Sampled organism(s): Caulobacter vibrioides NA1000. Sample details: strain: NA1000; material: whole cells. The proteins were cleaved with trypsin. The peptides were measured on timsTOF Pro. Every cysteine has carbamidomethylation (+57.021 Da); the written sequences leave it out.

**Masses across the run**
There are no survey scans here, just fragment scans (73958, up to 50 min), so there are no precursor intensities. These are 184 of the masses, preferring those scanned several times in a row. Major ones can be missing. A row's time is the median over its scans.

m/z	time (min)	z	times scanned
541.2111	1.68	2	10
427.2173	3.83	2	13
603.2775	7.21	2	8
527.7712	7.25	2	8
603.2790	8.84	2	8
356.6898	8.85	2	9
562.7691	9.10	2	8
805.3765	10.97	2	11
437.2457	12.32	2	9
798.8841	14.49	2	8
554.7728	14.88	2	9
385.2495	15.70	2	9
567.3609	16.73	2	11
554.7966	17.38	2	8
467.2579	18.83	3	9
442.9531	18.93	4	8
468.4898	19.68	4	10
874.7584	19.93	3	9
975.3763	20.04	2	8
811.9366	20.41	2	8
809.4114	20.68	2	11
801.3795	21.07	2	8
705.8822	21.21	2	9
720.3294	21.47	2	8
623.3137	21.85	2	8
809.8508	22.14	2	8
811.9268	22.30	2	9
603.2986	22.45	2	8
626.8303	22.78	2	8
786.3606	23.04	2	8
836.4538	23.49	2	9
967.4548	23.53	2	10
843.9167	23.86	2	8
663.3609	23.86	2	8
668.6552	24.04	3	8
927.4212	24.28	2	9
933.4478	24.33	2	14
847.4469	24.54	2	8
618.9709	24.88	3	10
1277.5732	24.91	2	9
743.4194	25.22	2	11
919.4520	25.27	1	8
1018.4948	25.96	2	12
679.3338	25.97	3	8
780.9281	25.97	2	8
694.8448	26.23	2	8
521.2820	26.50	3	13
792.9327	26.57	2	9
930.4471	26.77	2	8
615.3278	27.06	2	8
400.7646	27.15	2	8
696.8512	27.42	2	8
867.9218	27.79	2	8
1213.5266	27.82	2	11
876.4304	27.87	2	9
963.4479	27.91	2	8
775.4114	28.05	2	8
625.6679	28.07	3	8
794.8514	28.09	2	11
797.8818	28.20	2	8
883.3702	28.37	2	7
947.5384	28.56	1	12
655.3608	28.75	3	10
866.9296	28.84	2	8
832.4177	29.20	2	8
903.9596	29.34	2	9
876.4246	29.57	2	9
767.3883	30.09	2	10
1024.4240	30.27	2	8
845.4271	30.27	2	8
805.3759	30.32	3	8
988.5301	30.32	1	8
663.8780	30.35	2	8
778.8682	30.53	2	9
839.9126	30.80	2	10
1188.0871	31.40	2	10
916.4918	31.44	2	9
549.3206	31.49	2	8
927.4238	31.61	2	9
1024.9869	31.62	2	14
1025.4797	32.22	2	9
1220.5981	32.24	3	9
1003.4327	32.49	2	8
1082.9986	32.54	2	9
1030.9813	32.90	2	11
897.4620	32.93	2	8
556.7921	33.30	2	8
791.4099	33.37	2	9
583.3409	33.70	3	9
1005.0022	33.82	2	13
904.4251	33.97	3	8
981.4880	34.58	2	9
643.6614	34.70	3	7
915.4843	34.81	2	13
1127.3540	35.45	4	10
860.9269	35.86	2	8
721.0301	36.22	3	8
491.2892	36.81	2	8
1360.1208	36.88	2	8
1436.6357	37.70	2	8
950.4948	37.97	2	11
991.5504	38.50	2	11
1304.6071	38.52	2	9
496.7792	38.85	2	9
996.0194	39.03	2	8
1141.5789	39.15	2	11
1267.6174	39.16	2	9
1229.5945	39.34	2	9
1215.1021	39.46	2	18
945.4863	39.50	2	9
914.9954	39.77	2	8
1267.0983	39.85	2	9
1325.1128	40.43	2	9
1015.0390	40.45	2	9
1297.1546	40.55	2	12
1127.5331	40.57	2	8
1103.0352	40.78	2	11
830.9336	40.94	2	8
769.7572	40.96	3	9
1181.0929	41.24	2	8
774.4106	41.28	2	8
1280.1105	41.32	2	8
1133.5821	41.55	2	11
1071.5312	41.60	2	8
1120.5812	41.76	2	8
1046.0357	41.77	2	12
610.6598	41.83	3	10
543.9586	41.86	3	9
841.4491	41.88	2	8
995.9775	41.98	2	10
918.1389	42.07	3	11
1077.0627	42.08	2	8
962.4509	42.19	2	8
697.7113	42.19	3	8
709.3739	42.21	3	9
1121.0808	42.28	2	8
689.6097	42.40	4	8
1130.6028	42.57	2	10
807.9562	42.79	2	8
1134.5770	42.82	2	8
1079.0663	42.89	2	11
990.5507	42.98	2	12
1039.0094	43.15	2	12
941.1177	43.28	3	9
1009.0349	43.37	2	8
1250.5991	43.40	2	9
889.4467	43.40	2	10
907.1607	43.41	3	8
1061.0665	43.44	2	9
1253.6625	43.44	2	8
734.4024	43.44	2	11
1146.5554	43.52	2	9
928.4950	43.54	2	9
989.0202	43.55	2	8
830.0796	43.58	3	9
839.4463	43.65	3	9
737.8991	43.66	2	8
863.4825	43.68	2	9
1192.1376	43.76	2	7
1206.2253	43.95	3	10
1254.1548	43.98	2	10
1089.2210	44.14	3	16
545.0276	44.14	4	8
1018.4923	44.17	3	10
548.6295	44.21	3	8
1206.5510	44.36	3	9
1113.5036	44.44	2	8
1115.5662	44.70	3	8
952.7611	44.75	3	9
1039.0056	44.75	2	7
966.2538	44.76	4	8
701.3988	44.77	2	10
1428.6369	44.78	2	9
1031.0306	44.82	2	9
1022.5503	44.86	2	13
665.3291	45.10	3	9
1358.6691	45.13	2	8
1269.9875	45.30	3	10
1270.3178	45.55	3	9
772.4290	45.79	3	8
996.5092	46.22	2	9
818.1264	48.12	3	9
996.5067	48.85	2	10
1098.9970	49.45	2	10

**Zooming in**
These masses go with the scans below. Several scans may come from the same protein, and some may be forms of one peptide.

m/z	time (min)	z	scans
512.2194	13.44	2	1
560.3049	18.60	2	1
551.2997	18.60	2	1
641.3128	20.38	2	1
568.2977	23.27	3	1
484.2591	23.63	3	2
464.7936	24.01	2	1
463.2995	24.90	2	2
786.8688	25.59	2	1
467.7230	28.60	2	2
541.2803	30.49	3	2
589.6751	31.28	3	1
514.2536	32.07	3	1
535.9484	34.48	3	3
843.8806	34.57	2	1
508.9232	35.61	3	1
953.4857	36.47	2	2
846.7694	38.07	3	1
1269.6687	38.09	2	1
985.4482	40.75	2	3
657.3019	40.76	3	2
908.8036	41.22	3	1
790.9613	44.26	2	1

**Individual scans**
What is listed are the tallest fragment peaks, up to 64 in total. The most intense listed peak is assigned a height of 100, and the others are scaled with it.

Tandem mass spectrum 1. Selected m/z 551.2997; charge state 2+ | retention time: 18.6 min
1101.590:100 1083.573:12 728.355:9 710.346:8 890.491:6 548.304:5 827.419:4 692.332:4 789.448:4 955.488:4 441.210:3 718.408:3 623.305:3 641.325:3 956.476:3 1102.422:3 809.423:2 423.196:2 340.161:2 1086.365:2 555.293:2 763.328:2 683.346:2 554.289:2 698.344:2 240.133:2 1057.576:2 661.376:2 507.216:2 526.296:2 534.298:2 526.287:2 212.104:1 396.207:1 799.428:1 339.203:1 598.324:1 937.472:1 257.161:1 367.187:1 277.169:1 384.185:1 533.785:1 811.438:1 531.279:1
Sequences that fit: {"QT[Dehydrated]TAGLSSVQK": "85%"}
Peaks accounted for: b2 = 212.104; y2-H2O = 257.161; b4 = 384.185; b5-H2O = 423.196; b5 = 441.210; a6 = 526.296; y5-NH3 = 531.279; y5 = 548.304; b6 = 554.289; b7-H2O = 623.305; b7 = 641.325; y6 = 661.376; b8-H2O = 710.346; y7 = 718.408; b8 = 728.355; y8 = 789.448; a9 = 799.428; b9-H2O = 809.423; b9 = 827.419; y9 = 890.491; b10-H2O = 937.472; b10 = 955.488; prec = 1101.590

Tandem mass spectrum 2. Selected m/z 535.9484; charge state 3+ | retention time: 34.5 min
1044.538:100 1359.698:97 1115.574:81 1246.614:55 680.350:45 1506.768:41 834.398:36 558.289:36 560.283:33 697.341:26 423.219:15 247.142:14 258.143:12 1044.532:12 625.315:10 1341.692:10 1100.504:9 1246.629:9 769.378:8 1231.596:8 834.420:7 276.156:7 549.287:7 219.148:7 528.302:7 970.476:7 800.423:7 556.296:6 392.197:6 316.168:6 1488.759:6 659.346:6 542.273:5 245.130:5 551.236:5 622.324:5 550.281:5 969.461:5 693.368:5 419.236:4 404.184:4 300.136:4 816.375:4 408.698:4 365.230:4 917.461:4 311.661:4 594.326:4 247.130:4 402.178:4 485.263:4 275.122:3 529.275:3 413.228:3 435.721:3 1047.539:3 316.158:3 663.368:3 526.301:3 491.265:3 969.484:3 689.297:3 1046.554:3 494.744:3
Sequences that fit: {"VFLMAPIHHHFEK": "99%"}
Peaks accounted for: a2 = 219.148; internal LM = 245.130; b2 = 247.142; y2-H2O = 258.143; y2 = 276.156; internal MAP = 300.136; internal LMA = 316.168; internal FLM = 392.197; y6-H2O²⁺ = 408.698; y3 = 423.219; internal PIHH = 485.263; b4 = 491.265; y4-H2O = 542.273; y9-H2O²⁺ = 549.287; internal HHFE = 551.236; y9²⁺ = 558.289; y4 = 560.283; internal PIHHH = 622.324; y11²⁺ = 680.350; y5 = 697.341; y6 = 834.398; y8 = 1044.538; b9 = 1046.554; y9 = 1115.574; y10 = 1246.614; y11-H2O = 1341.692; y11 = 1359.698; y12-H2O = 1488.759; y12 = 1506.768

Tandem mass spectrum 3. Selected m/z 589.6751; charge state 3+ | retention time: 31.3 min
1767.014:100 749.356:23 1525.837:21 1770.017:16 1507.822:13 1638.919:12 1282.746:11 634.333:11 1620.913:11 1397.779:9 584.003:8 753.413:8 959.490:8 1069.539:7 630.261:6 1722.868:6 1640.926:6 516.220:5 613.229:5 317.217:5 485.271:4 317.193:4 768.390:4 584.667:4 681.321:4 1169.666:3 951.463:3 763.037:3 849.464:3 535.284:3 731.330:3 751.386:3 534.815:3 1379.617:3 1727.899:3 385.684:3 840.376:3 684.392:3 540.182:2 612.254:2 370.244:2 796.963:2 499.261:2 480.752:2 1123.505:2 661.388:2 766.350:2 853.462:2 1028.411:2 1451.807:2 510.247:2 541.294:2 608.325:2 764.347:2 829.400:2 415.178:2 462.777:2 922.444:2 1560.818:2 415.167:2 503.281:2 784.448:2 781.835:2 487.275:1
Sequences that fit: {"KLQDLTGARPQLEGLK": "99%"}
Peaks accounted for: y3 = 317.217; b3 = 370.244; b4 = 485.271; y10²⁺ = 534.815; prec-NH3³⁺ = 584.003; b12²⁺ = 661.388; y7 = 784.448; y11 = 1169.666; y12 = 1282.746; y13 = 1397.779; b14 = 1507.822; y14 = 1525.837; b15 = 1620.913; y15 = 1638.919; prec = 1767.014

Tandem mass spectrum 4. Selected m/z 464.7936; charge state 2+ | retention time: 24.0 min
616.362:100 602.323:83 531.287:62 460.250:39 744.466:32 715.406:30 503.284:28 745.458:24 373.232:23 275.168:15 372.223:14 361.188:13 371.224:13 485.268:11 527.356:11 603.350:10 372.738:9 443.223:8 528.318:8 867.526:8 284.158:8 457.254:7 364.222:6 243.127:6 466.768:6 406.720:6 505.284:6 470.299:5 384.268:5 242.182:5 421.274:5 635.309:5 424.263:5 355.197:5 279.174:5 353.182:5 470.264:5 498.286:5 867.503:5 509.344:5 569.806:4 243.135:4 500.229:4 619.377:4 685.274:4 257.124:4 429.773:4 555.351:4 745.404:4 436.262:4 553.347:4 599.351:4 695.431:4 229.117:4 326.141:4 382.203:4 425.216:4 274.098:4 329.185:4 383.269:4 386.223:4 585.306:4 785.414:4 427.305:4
Sequences that fit: {"ALKLEVGAK": "99%"}
Peaks accounted for: y5-H2O²⁺ = 243.135; y3 = 275.168; y7-NH3²⁺ = 364.222; y7²⁺ = 372.738; internal KLEV = 470.299; y5-H2O = 485.268; y5 = 503.284; a5 = 527.356; b5 = 555.351; y6-NH3 = 599.351; y6 = 616.362; y7 = 744.466
Probable second peptide in the scan: GSALAAVEGR, 2+, precursor 465.75. Ions: b4 = 329.185; y4 = 460.250; y5 = 531.287; y6 = 602.323; y7 = 715.406

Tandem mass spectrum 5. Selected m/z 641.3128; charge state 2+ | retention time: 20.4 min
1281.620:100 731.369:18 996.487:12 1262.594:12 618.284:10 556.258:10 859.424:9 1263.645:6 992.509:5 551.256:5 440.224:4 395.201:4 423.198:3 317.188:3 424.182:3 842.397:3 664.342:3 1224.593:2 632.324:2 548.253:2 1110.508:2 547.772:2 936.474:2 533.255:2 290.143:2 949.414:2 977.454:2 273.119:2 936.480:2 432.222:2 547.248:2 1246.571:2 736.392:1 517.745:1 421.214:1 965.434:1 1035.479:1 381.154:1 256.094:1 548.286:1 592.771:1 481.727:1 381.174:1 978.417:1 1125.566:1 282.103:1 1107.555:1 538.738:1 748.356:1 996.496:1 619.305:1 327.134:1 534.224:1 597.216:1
Sequences that fit: {"GLDHQLADDAAR": "99%"}
Peaks accounted for: internal DHQ = 381.154; a4 = 395.201; y8-H2O²⁺ = 421.214; b4 = 423.198; y4 = 432.222; y5 = 547.248; b5 = 551.256; y10²⁺ = 556.258; y6 = 618.284; b6 = 664.342; y7 = 731.369; y8-NH3 = 842.397; y8 = 859.424; b9 = 965.434; y9 = 996.487; y11 = 1224.593; prec = 1281.620

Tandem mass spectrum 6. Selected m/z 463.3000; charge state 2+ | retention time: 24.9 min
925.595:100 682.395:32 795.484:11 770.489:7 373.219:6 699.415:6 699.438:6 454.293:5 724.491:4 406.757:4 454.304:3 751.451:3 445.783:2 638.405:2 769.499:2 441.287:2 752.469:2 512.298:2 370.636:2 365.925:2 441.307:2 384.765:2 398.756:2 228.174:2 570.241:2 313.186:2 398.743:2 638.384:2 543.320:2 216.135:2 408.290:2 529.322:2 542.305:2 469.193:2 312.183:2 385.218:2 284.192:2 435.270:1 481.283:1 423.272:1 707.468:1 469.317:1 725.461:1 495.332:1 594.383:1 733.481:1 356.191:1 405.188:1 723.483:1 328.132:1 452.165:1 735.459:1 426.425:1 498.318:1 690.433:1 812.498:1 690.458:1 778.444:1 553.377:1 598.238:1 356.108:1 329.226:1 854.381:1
Sequences that fit: {"ILGLRPTR": "95%"}
Peaks accounted for: b3 = 284.192; y5-NH3²⁺ = 313.186; y3-NH3 = 356.191; y3 = 373.219; y7²⁺ = 406.757; prec-H2O²⁺ = 454.293; y4-NH3 = 512.298; y4 = 529.322; b5 = 553.377; y6-NH3 = 682.395; y6 = 699.415; b7-H2O = 733.481; y7-NH3 = 795.484; y7 = 812.498

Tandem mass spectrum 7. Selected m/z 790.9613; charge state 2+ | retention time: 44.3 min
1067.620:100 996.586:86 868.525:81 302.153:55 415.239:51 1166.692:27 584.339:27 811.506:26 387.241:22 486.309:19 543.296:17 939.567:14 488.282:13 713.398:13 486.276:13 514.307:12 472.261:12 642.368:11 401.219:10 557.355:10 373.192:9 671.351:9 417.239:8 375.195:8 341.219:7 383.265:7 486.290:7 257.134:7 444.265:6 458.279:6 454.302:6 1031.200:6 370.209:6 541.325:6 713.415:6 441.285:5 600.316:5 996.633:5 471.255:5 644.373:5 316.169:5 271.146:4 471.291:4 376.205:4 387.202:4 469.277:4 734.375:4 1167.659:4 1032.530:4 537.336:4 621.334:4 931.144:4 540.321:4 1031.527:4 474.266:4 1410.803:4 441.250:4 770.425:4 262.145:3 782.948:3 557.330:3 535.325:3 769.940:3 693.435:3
Sequences that fit: {"VAMIVAGAGPLLLAER": "99%"}
Peaks accounted for: b3 = 302.153; internal AMI = 316.169; internal IVAG = 341.219; y3 = 375.195; a4 = 387.241; b4 = 415.239; y4-NH3 = 471.255; a5 = 486.309; y4 = 488.282; b5 = 514.307; y5-NH3 = 584.339; b7 = 642.368; b8 = 713.398; b9 = 770.425; y7 = 811.506; y8 = 868.525; y9 = 939.567; y10 = 996.586; y11 = 1067.620; y12 = 1166.692; y14 = 1410.803

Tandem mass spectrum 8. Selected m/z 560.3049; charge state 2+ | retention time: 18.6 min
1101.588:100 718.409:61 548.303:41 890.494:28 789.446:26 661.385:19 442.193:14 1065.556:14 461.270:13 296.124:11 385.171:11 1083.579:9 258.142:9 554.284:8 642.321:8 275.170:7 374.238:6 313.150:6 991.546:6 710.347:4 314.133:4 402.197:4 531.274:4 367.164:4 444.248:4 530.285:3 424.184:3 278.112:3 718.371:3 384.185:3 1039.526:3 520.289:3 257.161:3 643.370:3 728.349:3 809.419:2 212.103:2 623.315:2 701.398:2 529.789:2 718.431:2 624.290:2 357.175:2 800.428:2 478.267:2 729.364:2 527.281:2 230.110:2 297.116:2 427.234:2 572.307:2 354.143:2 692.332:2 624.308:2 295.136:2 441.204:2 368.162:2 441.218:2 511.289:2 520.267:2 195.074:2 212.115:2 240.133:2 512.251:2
Against scan 1, this peptide measures about 18.01 Da heavier. Shared peaks include that scan's y5, y6, y7, y8 and y9. Shifted by that mass: that scan's b2 to 230.110, b4 to 402.197, b6 to 572.307.
Sequences that fit: {"QTTAGLSSVQK": "99%"}
Peaks accounted for: b2-H2O = 212.103; b2 = 230.110; y2-H2O = 257.161; y2-NH3 = 258.142; y2 = 275.170; b3-H2O = 313.150; b3-NH3 = 314.133; y3 = 374.238; b4-H2O = 384.185; b4-NH3 = 385.171; b4 = 402.197; b5-H2O = 441.204; b5-NH3 = 442.193; y4-NH3 = 444.248; y4 = 461.270; y5-H2O = 530.285; y5-NH3 = 531.274; y5 = 548.303; b6-H2O = 554.284; b6 = 572.307; y6-H2O = 643.370; y6 = 661.385; y7 = 718.409; b8-H2O = 728.349; y8 = 789.446; y9 = 890.494; y10 = 991.546

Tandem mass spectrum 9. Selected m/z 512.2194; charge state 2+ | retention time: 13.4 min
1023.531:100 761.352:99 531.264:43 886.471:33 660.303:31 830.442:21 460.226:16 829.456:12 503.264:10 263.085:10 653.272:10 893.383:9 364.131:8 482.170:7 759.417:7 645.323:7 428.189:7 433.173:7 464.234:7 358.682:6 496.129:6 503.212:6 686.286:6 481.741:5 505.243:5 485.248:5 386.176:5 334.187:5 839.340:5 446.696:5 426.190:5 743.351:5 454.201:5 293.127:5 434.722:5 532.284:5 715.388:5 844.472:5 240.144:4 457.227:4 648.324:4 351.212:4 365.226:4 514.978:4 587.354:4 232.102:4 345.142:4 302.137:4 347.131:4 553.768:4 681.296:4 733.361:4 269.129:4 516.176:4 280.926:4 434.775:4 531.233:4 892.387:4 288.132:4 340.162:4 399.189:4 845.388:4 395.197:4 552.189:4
Sequences that fit: {"MMTEAGNNR": "99%"}
Peaks accounted for: b2 = 263.085; b3 = 364.131; y3-NH3 = 386.176; internal MTEA = 433.173; y8²⁺ = 446.696; y4 = 460.226; prec-H2O²⁺ = 503.212; y5 = 531.264; y6 = 660.303; y7-H2O = 743.351; y7 = 761.352; y8 = 892.387

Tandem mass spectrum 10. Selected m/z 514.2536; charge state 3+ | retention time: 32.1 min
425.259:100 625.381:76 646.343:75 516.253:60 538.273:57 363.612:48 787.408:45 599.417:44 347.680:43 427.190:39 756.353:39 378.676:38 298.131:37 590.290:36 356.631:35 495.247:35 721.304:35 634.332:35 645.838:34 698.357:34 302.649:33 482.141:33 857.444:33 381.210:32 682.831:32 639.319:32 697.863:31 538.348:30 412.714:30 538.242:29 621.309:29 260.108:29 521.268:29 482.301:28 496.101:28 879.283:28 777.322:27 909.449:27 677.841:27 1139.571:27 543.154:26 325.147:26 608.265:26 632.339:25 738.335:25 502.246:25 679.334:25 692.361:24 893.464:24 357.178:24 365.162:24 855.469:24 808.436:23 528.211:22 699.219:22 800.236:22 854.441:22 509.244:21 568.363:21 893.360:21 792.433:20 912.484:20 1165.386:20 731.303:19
Sequences that fit: {"WHITM[Oxidation]ACSILHR": "98%"}
Peaks accounted for: b6²⁺ = 378.676; y3 = 425.259; y8²⁺ = 502.246; b4 = 538.273; y4 = 538.348; y5 = 625.381; y11-CH4SO²⁺ = 645.838; y11²⁺ = 677.841; b6-H2O = 738.335; b6 = 756.353

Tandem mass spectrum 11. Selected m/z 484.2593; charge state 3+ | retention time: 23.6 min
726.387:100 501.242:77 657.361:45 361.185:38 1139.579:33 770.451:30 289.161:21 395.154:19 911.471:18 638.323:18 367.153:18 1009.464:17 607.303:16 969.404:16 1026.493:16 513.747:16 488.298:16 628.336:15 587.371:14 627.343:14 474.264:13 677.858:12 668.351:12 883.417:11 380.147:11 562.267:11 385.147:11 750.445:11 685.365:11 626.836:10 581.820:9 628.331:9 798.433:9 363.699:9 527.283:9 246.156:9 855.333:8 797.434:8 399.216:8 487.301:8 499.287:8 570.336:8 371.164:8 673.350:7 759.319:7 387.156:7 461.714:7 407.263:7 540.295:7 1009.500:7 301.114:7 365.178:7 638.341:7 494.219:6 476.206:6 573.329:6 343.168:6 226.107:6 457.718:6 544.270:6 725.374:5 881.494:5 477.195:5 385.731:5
Sequences that fit: {"PTLIDNAPKPDNR": "99%"}
Peaks accounted for: y2 = 289.161; internal DNA = 301.114; y6²⁺ = 363.699; y3-NH3 = 387.156; y7²⁺ = 399.216; b4-H2O = 407.263; y4 = 501.242; y9²⁺ = 513.747; b5 = 540.295; b11²⁺ = 581.820; y11²⁺ = 626.836; y11²⁺ isotope = 627.343; y12-H2O²⁺ = 668.351; b7 = 725.374; y6 = 726.387; y7 = 797.434; y8 = 911.471; y9-NH3 = 1009.464; y9 = 1026.493; y10 = 1139.579

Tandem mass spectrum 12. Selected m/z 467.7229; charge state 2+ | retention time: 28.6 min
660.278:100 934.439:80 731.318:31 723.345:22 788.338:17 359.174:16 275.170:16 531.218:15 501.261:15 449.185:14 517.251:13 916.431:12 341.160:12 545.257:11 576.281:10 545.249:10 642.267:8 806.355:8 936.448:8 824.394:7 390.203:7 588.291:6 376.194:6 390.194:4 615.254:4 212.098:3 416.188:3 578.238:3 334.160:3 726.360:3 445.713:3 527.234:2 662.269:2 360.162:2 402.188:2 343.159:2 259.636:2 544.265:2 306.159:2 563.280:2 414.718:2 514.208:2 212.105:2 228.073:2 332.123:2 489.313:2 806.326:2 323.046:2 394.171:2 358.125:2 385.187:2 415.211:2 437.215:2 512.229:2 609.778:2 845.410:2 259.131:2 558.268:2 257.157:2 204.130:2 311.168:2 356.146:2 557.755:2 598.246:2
Sequences that fit: {"QT[Dehydrated]FWDAGK": "55%"}
Peaks accounted for: y2 = 204.130; b2 = 212.105; y3 = 275.170; b3-H2O = 341.160; b3 = 359.174; y4 = 390.194; internal FWD = 449.185; b4-H2O = 527.234; b4 = 545.249; y5-H2O = 558.268; y5 = 576.281; b5-H2O = 642.267; b5 = 660.278; y6 = 723.345; b6 = 731.318; b7 = 788.338; prec = 934.439

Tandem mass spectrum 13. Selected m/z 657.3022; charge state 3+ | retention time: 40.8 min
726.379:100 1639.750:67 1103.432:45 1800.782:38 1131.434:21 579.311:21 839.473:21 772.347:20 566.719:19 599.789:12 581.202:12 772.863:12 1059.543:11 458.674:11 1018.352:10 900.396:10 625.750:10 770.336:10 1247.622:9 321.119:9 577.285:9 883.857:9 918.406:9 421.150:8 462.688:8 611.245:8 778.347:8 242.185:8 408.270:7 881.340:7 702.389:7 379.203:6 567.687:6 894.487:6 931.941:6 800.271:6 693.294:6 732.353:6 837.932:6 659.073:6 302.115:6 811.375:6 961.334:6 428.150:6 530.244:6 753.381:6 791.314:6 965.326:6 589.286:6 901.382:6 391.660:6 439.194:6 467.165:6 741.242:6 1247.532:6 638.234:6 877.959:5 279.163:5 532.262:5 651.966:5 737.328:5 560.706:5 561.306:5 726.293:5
Sequences that fit: {"GLCPHCGEGYLFDGFLK": "90%"}
Peaks accounted for: y2-H2O = 242.185; b7²⁺ = 391.660; y5-H2O = 561.306; y5 = 579.311; internal PHCGEG = 638.234; y6 = 726.379; y14-H2O²⁺ = 811.375; y7 = 839.473; y15²⁺ = 900.396; y9 = 1059.543; a10 = 1103.432; b10 = 1131.434; y14 = 1639.750

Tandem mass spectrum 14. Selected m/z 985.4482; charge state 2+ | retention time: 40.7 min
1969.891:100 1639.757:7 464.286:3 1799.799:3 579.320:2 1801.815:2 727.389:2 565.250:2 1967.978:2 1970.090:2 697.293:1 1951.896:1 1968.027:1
Sequences that fit: {"GLCPHCGEGYLFDGFLK": "90%"}
Peaks accounted for: y4 = 464.286; b5 = 565.250; y5 = 579.320; y14 = 1639.757; y15 = 1799.799; prec = 1969.891

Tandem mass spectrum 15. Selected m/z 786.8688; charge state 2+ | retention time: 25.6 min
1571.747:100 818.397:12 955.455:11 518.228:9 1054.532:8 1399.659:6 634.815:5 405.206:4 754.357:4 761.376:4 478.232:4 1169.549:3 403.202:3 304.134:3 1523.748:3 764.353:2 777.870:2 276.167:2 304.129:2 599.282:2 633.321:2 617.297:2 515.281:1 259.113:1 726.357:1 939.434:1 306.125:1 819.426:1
Sequences that fit: unassigned
Several fragments fit a peptide of similar m/z: TAMVDVHGQLDETR, 2+, precursor 786.38. Ions: y2 = 276.167; b3 = 304.134; b4 = 403.202; y3 = 405.206; b5 = 518.228; b6 = 617.297; y5 = 633.321; b7 = 754.357; y6 = 761.376; y7 = 818.397; b9 = 939.434; y8 = 955.455; y9 = 1054.532; y10 = 1169.549; y12 = 1399.659

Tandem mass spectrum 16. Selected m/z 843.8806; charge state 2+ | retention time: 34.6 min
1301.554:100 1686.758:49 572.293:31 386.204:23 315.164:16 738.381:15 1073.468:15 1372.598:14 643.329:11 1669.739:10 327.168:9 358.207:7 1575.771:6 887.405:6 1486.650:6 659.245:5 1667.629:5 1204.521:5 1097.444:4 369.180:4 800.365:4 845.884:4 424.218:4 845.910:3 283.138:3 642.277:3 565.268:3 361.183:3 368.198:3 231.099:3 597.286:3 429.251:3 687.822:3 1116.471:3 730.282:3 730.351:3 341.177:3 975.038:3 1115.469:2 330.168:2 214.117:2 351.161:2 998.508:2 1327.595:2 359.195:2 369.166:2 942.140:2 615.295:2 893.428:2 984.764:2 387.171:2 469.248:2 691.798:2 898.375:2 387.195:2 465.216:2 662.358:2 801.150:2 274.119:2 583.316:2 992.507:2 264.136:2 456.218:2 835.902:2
Sequences that fit: {"SLNAPMGEDEAPWGGR": "99%"}
Peaks accounted for: internal NAP = 283.138; b3 = 315.164; a4 = 358.207; b4-H2O = 368.198; b4-NH3 = 369.180; b4 = 386.204; y5 = 572.293; y12-H2O²⁺ = 642.277; y6 = 643.329; b8 = 800.365; y8 = 887.405; b9-NH3 = 898.375; y10 = 1073.468; b11-H2O = 1097.444; b11 = 1115.469; b11 isotope = 1116.471; y11 = 1204.521; y12 = 1301.554; y13 = 1372.598; y14 = 1486.650; prec = 1686.758

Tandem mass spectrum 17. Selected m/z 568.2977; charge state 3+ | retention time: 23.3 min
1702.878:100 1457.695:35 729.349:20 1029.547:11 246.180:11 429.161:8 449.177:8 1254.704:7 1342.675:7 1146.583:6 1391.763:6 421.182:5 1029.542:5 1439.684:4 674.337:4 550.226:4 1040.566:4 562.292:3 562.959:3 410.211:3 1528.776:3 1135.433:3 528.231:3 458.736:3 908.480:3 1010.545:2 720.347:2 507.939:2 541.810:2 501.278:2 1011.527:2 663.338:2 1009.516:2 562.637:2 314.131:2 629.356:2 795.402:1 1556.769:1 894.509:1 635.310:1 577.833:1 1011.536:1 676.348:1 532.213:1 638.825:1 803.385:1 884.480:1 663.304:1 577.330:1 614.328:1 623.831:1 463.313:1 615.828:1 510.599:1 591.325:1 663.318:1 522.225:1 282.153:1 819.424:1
Sequences that fit: {"[Glu->pyro-Glu]-EAEHTIRPIPTDDVK": "75%"}
Peaks accounted for: y2 = 246.180; b7²⁺ = 410.211; a4 = 421.182; internal PTDD = 429.161; b4 = 449.177; b8²⁺ = 458.736; internal PTDDV = 528.231; b5-H2O = 532.213; b5 = 550.226; prec-H2O³⁺ = 562.292; y10²⁺ = 577.330; y10²⁺ isotope = 577.833; b11²⁺ = 614.328; a6 = 635.310; b6 = 663.304; b12-NH3²⁺ = 663.338; y6 = 674.337; b13-H2O²⁺ = 720.347; b13²⁺ = 729.349; b7 = 819.424; y8 = 884.480; b9-H2O = 1011.536; b9 = 1029.547; y9 = 1040.566; y11 = 1254.704; b12 = 1342.675; y12 = 1391.763; b13-H2O = 1439.684; b13 = 1457.695; a14 = 1528.776; b14 = 1556.769; prec = 1702.878

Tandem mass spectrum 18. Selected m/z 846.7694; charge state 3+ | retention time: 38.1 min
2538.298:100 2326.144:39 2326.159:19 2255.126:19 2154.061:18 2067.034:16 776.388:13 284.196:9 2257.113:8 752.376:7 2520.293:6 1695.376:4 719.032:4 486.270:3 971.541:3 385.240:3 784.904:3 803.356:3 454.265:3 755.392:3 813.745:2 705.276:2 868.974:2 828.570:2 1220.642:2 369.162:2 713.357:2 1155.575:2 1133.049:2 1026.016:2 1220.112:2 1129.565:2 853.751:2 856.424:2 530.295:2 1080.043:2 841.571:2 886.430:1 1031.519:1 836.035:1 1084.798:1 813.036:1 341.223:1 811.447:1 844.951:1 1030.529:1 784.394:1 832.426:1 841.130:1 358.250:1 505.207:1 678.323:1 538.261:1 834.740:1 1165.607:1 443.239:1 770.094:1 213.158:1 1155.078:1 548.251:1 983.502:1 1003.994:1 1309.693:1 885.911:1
Sequences that fit: {"VLATSGCDLLTVHAEPQVMQAAVK": "90%"}
Peaks accounted for: b2 = 213.158; b3 = 284.196; b4 = 385.240; b5-H2O = 454.265; y9²⁺ = 486.270; y21³⁺ = 752.376; b15²⁺ = 784.394; y15²⁺ = 811.447; y23³⁺ = 813.745; y9 = 971.541; b10 = 1030.529; y22-NH3²⁺ = 1155.078; y22-NH3²⁺ isotope = 1155.575; y23²⁺ = 1220.112; y19 = 2067.034; y20 = 2154.061; y21 = 2255.126; y22 = 2326.159; prec = 2538.298

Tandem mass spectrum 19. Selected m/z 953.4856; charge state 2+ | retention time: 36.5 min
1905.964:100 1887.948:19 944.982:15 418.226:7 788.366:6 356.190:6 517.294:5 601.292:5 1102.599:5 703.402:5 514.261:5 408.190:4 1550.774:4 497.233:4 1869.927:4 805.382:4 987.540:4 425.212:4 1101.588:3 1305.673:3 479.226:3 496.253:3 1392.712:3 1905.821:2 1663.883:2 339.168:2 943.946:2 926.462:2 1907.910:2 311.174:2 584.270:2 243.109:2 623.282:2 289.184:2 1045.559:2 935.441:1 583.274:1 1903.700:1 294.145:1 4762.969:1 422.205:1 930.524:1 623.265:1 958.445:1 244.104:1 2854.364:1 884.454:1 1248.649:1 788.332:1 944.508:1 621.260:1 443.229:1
Sequences that fit: {"QNISASGFGGGGGLSVVEAAK": "99%"}
Peaks accounted for: b2 = 243.109; y3 = 289.184; b3-NH3 = 339.168; b3 = 356.190; y4 = 418.226; b4-H2O = 425.212; b4 = 443.229; b5-H2O = 496.253; b5-NH3 = 497.233; b5 = 514.261; y5 = 517.294; b6-H2O = 583.274; b6-NH3 = 584.270; b6 = 601.292; y7 = 703.402; b8-NH3 = 788.366; b8 = 805.382; y10 = 930.524; prec-NH3²⁺ = 944.982; b11-H2O = 958.445; y11 = 987.540; y13 = 1101.588; y14 = 1248.649; y15 = 1305.673; y16 = 1392.712; y18 = 1550.774; y19 = 1663.883; prec = 1905.964

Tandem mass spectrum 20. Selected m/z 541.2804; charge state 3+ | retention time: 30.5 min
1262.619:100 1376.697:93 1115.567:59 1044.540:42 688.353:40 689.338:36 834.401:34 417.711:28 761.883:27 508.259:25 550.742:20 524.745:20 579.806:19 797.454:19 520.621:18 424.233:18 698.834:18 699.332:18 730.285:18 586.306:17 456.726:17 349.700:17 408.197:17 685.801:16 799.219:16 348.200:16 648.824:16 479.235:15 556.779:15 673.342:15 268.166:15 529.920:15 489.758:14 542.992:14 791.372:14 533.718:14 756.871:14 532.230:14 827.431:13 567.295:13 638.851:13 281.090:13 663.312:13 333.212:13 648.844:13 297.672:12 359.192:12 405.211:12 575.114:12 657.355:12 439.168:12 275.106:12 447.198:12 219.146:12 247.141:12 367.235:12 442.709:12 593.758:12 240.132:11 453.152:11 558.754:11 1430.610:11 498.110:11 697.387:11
Compared with scan 2, the neutral mass is about 16.00 Da heavier. The peaks in common include that scan's b2, y6, y8 and y9. Shifted by that mass, divided by the ion's charge: scan 2's y10 to 1262.619, y11²⁺ to 688.353.
Sequences that fit: {"VFLM[Oxidation]APIHHHFEK": "99%"}
Peaks accounted for: a2 = 219.146; b2 = 247.141; y3-H2O = 405.211; internal FLM[Oxidation] = 408.197; y6²⁺ = 417.711; internal FLM[Oxidation]A = 479.235; y12³⁺ = 508.259; b6-H2O = 657.355; y11²⁺ = 688.353; y12²⁺ = 761.883; y6 = 834.401; y8 = 1044.540; y9 = 1115.567; y10 = 1262.619

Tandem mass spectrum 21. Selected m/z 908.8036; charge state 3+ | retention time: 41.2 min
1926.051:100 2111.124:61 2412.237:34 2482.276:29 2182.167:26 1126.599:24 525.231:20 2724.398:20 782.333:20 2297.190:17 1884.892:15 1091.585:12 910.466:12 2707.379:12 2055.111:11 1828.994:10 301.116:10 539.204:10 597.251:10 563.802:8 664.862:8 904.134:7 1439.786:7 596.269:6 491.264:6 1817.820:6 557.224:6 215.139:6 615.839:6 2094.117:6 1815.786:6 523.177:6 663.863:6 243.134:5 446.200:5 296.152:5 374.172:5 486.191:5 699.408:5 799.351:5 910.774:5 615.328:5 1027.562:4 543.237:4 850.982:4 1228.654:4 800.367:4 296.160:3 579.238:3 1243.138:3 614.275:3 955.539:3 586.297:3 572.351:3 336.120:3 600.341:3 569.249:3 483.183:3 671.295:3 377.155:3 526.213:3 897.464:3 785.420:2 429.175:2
Sequences that fit: {"EIANDAGQPEFLIVTPGVRPEWSAK": "90%"}
Peaks accounted for: a2 = 215.139; b2 = 243.134; b3-H2O = 296.160; internal AND = 301.116; internal PEF = 374.172; y4 = 491.264; b5-H2O = 525.231; b5-NH3 = 526.213; b5 = 543.237; y10²⁺ = 563.802; b6-H2O = 596.269; b6-NH3 = 597.251; internal PEFLI = 600.341; b6 = 614.275; y12²⁺ = 663.863; b7 = 671.295; internal PEFLIV = 699.408; b8-NH3 = 782.333; b8 = 799.351; y18²⁺ = 1027.562; y20²⁺ = 1091.585; y10 = 1126.599; y13 = 1439.786; y16 = 1828.994; y17 = 1926.051; y19-NH3 = 2094.117; y19 = 2111.124; y20 = 2182.167; y21 = 2297.190; y23 = 2482.276; prec = 2724.398

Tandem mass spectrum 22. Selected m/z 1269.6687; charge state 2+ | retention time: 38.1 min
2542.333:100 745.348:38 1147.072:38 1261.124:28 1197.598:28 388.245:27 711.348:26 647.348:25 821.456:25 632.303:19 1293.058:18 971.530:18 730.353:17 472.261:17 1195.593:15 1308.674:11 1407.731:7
Sequences that fit: {"VLATSGCDLLTVHAEPQVMQAAVK": "60%"}
Peaks accounted for: y6 = 647.348; y9 = 971.530; b22²⁺ = 1147.072; prec-NH3²⁺ = 1261.124; y12 = 1308.674; y13 = 1407.731

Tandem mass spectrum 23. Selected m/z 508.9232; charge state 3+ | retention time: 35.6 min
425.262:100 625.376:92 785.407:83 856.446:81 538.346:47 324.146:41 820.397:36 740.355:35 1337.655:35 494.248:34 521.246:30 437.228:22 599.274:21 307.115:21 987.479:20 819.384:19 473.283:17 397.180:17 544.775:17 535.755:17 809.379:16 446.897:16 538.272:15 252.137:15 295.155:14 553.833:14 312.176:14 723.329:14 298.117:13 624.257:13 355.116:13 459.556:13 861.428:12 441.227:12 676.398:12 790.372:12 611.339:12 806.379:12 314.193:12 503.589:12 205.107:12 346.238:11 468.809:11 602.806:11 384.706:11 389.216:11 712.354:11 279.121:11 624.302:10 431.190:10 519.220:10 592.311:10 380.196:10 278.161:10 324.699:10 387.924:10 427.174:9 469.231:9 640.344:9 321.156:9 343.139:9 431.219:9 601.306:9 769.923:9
Relative to scan 10, this peptide measures about 15.99 Da lighter. Recurring here: that scan's b4, y3, y4 and y5. Moved by the same mass, divided by the ion's charge: scan 10's b6 to 740.355, y8²⁺ to 494.248.
Sequences that fit: {"WHITMACSILHR": "99%"}
Peaks accounted for: y2-NH3 = 295.155; y2 = 312.176; b2 = 324.146; y3 = 425.262; b3 = 437.228; y11³⁺ = 446.897; y8²⁺ = 494.248; b4 = 538.272; y4 = 538.346; y9²⁺ = 544.775; y10-H2O²⁺ = 592.311; y10²⁺ = 601.306; y5 = 625.376; a6 = 712.354; b6 = 740.355; y6 = 785.407; y7 = 856.446; y8 = 987.479

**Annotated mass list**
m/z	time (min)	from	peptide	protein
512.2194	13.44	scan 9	MMTEAGNNR	Acylamino-acid-releasing enzyme (A0A0H3CC42)
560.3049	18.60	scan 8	QTTAGLSSVQK	mraY
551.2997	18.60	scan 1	QT[Dehydrated]TAGLSSVQK	mraY
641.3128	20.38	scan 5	GLDHQLADDAAR	Acylamino-acid-releasing enzyme (A0A0H3CC42)
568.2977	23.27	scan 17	[Glu->pyro-Glu]-EAEHTIRPIPTDDVK (uncertain)	AmpG protein (A0A0H3C4J9), if the peptide is right
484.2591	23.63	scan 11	PTLIDNAPKPDNR	fixG
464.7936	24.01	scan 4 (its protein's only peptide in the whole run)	ALKLEVGAK	dITP/XTP pyrophosphatase (A0A0H3C2V8) (rests on one peptide)
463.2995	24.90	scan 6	ILGLRPTR	Acylamino-acid-releasing enzyme (A0A0H3CC42)
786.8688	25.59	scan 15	unknown	-
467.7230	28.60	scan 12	QT[Dehydrated]FWDAGK (uncertain)	sdhC, if the peptide is right
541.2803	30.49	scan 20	VFLM[Oxidation]APIHHHFEK	mraY
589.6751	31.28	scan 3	KLQDLTGARPQLEGLK	Acylamino-acid-releasing enzyme (A0A0H3CC42)
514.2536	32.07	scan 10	WHITM[Oxidation]ACSILHR	sdhC
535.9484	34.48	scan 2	VFLMAPIHHHFEK	mraY
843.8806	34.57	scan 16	SLNAPMGEDEAPWGGR	Acyl-CoA dehydrogenase (A0A0H3CB66)
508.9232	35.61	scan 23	WHITMACSILHR	sdhC
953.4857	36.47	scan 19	QNISASGFGGGGGLSVVEAAK	Acyl-CoA dehydrogenase (A0A0H3CB66)
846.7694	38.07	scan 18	VLATSGCDLLTVHAEPQVMQAAVK	pyrF
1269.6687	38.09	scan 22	VLATSGCDLLTVHAEPQVMQAAVK (uncertain)	pyrF, if the peptide is right
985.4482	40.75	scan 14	GLCPHCGEGYLFDGFLK	Zinc-finger protein (A0A0H3CDH3)
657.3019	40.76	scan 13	GLCPHCGEGYLFDGFLK	Zinc-finger protein (A0A0H3CDH3)
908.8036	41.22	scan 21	EIANDAGQPEFLIVTPGVRPEWSAK	pyrF
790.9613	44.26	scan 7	VAMIVAGAGPLLLAER	AmpG protein (A0A0H3C4J9)

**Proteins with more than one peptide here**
- Scans 1, 2, 8 and 20: 2 peptides of Phospho-N-acetylmuramoyl-pentapeptide-transferase (mraY, B8H097). These scans cover residues 128-138 and 328-340 of its 370 residues.
- Scans 3, 5, 6 and 9: 4 peptides of Acylamino-acid-releasing enzyme (CCNA_03355, A0A0H3CC42). These scans cover residues 130-138, 219-226, 391-406 and 633-644 of its 661 residues.
- Scans 16 and 19: 2 peptides of Acyl-CoA dehydrogenase (CCNA_02128, A0A0H3CB66). These scans cover residues 27-42 and 254-274 of its 401 residues.
- Scans 18 and 21: 2 peptides of Orotidine 5'-phosphate decarboxylase (pyrF, B8GXJ5). These scans cover residues 77-100 and 163-187 of its 233 residues. Scan 22 may belong here too.